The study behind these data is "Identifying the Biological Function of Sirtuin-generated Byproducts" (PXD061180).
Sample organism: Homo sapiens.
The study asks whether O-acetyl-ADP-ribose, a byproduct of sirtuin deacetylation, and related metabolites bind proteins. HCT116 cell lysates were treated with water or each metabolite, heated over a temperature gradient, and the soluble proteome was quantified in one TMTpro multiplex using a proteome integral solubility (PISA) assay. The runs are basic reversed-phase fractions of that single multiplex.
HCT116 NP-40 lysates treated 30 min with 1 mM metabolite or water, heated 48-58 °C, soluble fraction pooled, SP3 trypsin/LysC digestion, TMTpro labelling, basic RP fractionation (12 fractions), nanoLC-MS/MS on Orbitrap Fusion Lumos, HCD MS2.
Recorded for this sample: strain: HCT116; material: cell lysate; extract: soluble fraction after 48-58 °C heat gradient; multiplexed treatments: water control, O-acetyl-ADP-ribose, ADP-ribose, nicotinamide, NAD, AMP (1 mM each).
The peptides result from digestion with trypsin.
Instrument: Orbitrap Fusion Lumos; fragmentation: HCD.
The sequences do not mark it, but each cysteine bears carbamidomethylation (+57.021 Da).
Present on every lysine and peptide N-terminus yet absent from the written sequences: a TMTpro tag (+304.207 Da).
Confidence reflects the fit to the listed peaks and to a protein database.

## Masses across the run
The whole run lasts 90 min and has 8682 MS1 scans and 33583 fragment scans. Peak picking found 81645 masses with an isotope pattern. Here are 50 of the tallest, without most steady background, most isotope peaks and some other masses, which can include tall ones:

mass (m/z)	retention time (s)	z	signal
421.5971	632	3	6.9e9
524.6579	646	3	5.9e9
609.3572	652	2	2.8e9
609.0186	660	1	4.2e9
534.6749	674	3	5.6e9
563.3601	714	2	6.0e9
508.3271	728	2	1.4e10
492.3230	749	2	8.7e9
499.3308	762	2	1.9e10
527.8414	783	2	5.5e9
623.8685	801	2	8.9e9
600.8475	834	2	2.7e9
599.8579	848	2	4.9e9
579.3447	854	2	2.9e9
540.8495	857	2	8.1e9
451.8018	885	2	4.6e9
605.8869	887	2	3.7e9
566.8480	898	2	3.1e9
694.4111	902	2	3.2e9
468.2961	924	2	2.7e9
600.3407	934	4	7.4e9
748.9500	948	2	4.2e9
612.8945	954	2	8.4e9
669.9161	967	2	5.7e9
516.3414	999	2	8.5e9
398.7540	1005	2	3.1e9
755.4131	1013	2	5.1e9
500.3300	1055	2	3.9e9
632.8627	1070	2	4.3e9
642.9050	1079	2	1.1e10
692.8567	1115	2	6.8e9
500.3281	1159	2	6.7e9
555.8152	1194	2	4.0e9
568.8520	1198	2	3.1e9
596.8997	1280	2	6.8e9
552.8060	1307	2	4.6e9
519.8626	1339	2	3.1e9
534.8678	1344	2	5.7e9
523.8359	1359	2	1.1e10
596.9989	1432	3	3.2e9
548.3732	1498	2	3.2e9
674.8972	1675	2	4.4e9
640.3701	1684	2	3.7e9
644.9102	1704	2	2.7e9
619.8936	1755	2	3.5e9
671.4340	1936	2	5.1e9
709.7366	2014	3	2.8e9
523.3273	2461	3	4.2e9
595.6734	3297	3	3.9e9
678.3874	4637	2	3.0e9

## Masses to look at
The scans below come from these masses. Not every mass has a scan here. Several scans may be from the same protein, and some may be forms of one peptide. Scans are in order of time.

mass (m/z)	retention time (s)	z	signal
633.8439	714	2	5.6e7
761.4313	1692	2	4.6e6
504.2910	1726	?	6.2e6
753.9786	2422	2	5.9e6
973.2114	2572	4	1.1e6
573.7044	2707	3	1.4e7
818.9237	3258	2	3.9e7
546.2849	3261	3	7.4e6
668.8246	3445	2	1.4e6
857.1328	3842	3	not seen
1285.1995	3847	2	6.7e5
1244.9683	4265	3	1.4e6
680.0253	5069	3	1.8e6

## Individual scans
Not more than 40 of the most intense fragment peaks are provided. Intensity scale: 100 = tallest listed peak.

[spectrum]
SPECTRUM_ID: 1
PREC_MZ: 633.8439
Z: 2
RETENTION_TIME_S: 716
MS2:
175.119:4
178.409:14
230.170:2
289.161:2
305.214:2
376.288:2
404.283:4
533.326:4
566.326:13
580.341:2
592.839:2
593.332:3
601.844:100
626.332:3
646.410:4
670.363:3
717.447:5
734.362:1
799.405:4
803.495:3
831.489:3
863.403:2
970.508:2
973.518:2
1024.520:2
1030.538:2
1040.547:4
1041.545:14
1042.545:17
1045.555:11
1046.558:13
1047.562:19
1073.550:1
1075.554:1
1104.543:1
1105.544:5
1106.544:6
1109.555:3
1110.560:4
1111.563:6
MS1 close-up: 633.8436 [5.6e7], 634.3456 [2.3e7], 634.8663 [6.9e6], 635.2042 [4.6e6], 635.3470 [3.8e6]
Top hit: VELANM(ox)NR (90%)
Protein: Ubiquitin-like modifier-activating enzyme 5 (UBA5, Q9GZZ9)
Marked peaks: {"601.844": "precursor-CH4SO++", "717.447": "b4", "646.410": "b3", "404.283": "b1", "533.326": "b2", "175.119": "y1", "799.405": "y7-CH4SO", "803.495": "a5", "670.363": "y6-CH4SO", "831.489": "b5", "376.288": "a1", "289.161": "y2", "863.403": "y7", "305.214": "cleaved tag", "734.362": "y6"}

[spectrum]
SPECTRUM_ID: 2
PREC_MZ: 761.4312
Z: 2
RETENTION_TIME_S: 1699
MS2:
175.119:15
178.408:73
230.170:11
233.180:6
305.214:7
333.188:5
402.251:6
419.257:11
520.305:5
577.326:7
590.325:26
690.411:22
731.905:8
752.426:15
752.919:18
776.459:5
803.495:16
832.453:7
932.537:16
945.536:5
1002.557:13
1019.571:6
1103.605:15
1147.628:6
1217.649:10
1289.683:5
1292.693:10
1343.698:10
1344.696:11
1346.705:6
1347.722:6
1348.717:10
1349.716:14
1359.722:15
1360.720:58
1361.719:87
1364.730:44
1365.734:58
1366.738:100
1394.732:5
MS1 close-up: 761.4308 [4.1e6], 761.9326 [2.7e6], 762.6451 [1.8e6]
Top hit: NTGLLESQLSR (99%)
Protein: TNF receptor-associated factor 3 (TRAF3, Q13114)
Marked peaks: {"590.325": "y5", "690.411": "b4", "752.919": "precursor-NH3++", "932.537": "b6", "803.495": "b5", "752.426": "precursor-H2O++", "175.119": "y1", "1103.605": "y10", "1002.557": "y9", "419.257": "b1", "577.326": "b3", "832.453": "y7", "305.214": "cleaved tag", "1147.628": "b8", "1019.571": "b7", "945.536": "y8", "520.305": "b2"}

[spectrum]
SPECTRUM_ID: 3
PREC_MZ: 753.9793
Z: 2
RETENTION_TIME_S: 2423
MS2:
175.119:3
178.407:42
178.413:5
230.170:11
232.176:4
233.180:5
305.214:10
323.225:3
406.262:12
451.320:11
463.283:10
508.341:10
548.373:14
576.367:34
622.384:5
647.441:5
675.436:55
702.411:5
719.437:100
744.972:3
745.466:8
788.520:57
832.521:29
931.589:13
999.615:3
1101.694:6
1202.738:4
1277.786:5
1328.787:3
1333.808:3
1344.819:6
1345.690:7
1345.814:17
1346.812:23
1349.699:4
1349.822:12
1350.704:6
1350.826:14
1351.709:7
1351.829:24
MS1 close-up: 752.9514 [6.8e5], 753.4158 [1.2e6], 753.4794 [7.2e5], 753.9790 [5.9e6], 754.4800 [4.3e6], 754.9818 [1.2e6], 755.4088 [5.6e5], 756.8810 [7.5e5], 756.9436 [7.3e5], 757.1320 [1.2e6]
Top hit: TGIVLPNGK (99%)
Protein: Microtubule-associated protein 1A (MAP1A, P78559)
Marked peaks: {"719.437": "y4", "788.520": "b5", "675.436": "b4", "576.367": "b3", "832.521": "y5", "548.373": "a3", "931.589": "y6", "406.262": "b1", "451.320": "y1", "508.341": "y2", "305.214": "cleaved tag", "463.283": "b2", "745.466": "precursor-NH3++", "1101.694": "y8", "702.411": "y4-NH3", "622.384": "y3", "647.441": "a4", "999.615": "b7", "744.972": "precursor-H2O++"}

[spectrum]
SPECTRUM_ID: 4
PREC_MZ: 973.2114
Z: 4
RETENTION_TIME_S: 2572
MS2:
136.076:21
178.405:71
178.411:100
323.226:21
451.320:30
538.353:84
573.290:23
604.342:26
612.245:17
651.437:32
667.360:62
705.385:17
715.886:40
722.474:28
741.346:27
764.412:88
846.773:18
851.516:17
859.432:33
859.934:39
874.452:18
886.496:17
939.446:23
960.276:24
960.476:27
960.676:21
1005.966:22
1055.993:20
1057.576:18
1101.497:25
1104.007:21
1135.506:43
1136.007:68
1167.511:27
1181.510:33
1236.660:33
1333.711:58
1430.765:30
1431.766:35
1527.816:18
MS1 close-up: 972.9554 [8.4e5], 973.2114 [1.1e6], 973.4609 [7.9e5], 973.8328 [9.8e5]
Top hit: TLTHEHLAM(ox)TFDCCYCPPPPCQEAISK via the M+2 peak (99%)
Protein: N-acetyltaurine hydrolase (PTER, Q96BW5)
Marked peaks: {"764.412": "y11++", "538.353": "y2", "667.360": "y9++", "1333.711": "y9", "715.886": "y10++", "859.934": "b12++ 13C", "1431.766": "y10 13C", "1236.660": "y8", "859.432": "b12++", "651.437": "y3", "1430.765": "y10", "451.320": "y1", "722.474": "y4", "604.342": "b8++", "573.290": "b12+++", "939.446": "b13++", "1005.966": "y14++", "136.076": "Y immonium", "1527.816": "y11", "886.496": "b5", "612.245": "int. PPCQE", "851.516": "y5"}

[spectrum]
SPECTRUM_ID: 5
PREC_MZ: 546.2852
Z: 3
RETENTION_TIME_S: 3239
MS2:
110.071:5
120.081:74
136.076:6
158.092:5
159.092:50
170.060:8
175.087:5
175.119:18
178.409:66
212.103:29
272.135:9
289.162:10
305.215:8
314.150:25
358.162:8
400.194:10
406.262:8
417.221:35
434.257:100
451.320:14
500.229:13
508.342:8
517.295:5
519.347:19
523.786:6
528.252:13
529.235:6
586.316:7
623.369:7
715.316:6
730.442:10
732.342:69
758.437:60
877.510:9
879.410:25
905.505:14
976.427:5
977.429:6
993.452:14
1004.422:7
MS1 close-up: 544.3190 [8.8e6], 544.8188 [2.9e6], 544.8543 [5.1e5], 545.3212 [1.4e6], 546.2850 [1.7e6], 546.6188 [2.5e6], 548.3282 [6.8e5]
Top hit: ELPNFWEQNR (99%)
Protein: Carboxypeptidase D (CPD, O75976)
Marked peaks: {"434.257": "b1", "120.081": "F immonium", "732.342": "y5", "758.437": "b4", "159.092": "W immonium", "417.221": "y3", "212.103": "int. PN", "879.410": "y6", "519.347": "a2", "175.119": "y1", "905.505": "b5", "993.452": "y7", "528.252": "y4-H2O", "400.194": "y3-NH3", "730.442": "a4", "289.162": "y2", "877.510": "a5", "272.135": "y2-NH3", "406.262": "a1", "358.162": "y5-NH3++", "305.215": "cleaved tag", "715.316": "y5-NH3", "977.429": "y7-NH3 13C", "529.235": "y4-NH3", "976.427": "y7-NH3", "158.092": "y1-NH3"}

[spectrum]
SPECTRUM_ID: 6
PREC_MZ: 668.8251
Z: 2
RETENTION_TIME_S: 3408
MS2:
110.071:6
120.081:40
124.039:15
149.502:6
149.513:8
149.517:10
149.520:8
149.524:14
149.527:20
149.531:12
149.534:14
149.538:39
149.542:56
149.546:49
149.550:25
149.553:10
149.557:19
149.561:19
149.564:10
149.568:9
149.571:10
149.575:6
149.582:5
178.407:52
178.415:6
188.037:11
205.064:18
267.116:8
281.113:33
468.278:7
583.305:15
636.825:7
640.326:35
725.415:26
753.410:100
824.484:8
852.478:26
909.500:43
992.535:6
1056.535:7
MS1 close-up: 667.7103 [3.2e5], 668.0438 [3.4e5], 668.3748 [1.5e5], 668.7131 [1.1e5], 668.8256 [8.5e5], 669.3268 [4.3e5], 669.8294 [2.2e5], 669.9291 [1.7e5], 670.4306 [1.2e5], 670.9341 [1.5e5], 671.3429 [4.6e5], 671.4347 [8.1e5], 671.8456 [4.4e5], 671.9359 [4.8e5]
Top hit: YDGLVGM(ox)FD (99%)
Protein: Histidine--tRNA ligase, mitochondrial (HARS2, P49590) (or a close relative)
Marked peaks: {"753.410": "b4", "909.500": "b6", "120.081": "F immonium", "640.326": "b3", "281.113": "y2", "852.478": "b5", "725.415": "a4", "583.305": "b2", "824.484": "a5", "468.278": "b1", "1056.535": "b7", "636.825": "precursor-CH4SO++", "992.535": "b7-CH4SO"}

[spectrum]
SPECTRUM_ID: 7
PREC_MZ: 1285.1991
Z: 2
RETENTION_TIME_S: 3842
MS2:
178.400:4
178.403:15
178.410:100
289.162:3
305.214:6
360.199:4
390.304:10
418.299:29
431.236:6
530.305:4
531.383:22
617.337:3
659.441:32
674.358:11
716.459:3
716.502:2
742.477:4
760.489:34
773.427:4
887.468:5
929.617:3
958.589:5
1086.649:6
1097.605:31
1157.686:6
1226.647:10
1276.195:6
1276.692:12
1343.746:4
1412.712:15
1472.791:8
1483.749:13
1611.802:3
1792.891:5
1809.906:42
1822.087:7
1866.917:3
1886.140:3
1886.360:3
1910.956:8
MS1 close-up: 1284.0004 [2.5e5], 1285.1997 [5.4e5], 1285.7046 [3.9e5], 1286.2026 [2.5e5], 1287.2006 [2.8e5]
Top hit: LLQTPTQAGEEPLNVGSVAAGGR (99%)
Protein: Histidine--tRNA ligase, mitochondrial (HARS2, P49590)
Marked peaks: {"1809.906": "y19", "760.489": "b4", "659.441": "b3", "1097.605": "y12", "418.299": "b1", "531.383": "b2", "1412.712": "y15", "1483.749": "y16", "1276.692": "precursor-NH3++", "674.358": "y8", "1226.647": "y13", "390.304": "a1", "1472.791": "b11", "1910.956": "y20", "1157.686": "b8", "1276.195": "precursor-H2O++", "431.236": "y5", "1086.649": "b7", "305.214": "cleaved tag", "887.468": "y10", "958.589": "b6", "1792.891": "y19-NH3", "1343.746": "b10", "742.477": "b4-H2O", "360.199": "y4", "530.305": "y6", "773.427": "y9", "289.162": "y3", "1611.802": "y17", "617.337": "y7"}

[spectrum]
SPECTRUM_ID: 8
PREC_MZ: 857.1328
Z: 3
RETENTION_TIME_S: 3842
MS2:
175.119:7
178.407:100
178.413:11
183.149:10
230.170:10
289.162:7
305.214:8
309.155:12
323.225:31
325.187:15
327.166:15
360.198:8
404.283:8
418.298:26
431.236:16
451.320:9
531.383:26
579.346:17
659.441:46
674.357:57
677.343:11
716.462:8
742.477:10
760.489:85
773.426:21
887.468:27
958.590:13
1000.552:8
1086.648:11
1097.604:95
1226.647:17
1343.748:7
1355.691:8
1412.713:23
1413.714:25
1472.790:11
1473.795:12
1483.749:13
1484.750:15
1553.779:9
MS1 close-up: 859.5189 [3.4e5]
Same neutral mass as scan 7, at another charge and at about the same time. Shared peaks include scan 7's y5, y8, y9, y10, y12, y13, y15 and y16.
Top hit: LLQTPTQAGEEPLNVGSVAAGGR (99%)
Protein: Histidine--tRNA ligase, mitochondrial (HARS2, P49590)
Marked peaks: {"1097.604": "y12", "760.489": "b4", "674.357": "y8", "659.441": "b3", "887.468": "y10", "531.383": "b2", "418.298": "b1", "1413.714": "y15 13C", "1412.713": "y15", "773.426": "y9", "1226.647": "y13", "431.236": "y5", "1484.750": "y16 13C", "327.166": "int. QTP", "325.187": "int. PLN", "958.590": "b6", "1483.749": "y16", "1473.795": "b11 13C", "309.155": "int. QTP-H2O", "1472.790": "b11", "1086.648": "b7", "742.477": "b4-H2O", "1000.552": "y11", "360.198": "y4", "305.214": "cleaved tag", "1355.691": "y14", "1343.748": "b10", "289.162": "y3", "175.119": "y1"}

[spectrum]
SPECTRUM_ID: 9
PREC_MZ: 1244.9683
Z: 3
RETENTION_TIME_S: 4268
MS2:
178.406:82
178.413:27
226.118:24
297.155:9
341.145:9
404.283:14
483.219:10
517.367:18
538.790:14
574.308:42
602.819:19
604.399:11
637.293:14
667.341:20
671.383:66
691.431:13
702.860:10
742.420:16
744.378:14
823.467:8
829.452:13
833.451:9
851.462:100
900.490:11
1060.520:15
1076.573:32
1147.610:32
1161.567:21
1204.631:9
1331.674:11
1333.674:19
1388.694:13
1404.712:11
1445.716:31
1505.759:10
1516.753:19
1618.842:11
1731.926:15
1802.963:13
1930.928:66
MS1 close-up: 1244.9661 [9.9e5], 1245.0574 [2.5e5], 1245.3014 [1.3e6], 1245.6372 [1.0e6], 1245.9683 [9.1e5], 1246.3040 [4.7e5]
Top hit: VLSSCPQAGEATLLAPSTEAGGGLTCASAPQGTLR (99%)
Protein: DNA-directed RNA polymerase I subunit RPA34 (POLR1G, O15446)
Marked peaks: {"851.462": "b5", "671.383": "y6", "1930.928": "y20", "1147.610": "b8", "1076.573": "b7", "1445.716": "y15", "226.118": "int. PQ", "1161.567": "y11", "1516.753": "y16", "1333.674": "b10", "517.367": "b2", "742.420": "y7", "1731.926": "b14", "1060.520": "y10", "404.283": "b1", "691.431": "b4", "829.452": "y8", "1802.963": "b15", "1388.694": "y14", "1618.842": "b13", "900.490": "y9", "1404.712": "b11", "604.399": "b3", "1331.674": "y13", "1505.759": "b12", "483.219": "int. PQAGE", "1204.631": "b9", "833.451": "b5-H2O", "297.155": "int. PQA", "823.467": "a5"}

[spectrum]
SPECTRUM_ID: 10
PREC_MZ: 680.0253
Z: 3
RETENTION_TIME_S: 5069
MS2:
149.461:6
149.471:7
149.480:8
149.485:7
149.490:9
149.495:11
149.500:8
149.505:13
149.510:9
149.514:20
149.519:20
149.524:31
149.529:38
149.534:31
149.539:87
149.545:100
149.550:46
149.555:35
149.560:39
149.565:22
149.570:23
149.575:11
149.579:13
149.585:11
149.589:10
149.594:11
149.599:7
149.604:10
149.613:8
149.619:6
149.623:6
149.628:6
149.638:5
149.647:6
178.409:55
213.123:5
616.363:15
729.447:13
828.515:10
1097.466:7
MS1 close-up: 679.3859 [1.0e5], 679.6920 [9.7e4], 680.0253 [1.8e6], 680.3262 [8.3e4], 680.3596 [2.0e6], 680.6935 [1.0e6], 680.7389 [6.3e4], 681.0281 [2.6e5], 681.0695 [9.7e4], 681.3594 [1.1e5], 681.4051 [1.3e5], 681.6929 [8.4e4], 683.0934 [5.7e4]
Top hit: PVDLVLSCVDNFEAR (70%)
Protein: Ubiquitin-like modifier-activating enzyme 5 (UBA5, Q9GZZ9), if the peptide is right
Marked peaks: {"616.363": "b3", "729.447": "b4", "828.515": "b5", "1097.466": "y9"}

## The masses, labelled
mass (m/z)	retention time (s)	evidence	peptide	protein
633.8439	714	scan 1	VELANM(ox)NR	UBA5
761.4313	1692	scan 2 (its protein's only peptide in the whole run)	NTGLLESQLSR	TRAF3 (rests on one peptide)
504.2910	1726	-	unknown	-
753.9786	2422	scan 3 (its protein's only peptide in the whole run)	TGIVLPNGK	MAP1A (rests on one peptide)
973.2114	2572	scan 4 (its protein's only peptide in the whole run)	TLTHEHLAM(ox)TFDCCYCPPPPCQEAISK via the M+2 peak	PTER (rests on one peptide)
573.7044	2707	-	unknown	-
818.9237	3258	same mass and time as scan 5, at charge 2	ELPNFWEQNR	CPD
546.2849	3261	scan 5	ELPNFWEQNR	CPD
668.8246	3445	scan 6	YDGLVGM(ox)FD	HARS2 (or a close relative)
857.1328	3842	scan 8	LLQTPTQAGEEPLNVGSVAAGGR	HARS2
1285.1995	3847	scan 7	LLQTPTQAGEEPLNVGSVAAGGR	HARS2
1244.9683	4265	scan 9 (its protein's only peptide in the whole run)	VLSSCPQAGEATLLAPSTEAGGGLTCASAPQGTLR	POLR1G (rests on one peptide)
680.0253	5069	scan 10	PVDLVLSCVDNFEAR (uncertain)	UBA5, if the peptide is right

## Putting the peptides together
- Scans 6, 7 and 8: 2 peptides of Histidine--tRNA ligase, mitochondrial (HARS2, P49590). These scans cover residues 341-372 of its 506 residues. 1 of the peptides could also come from a close relative.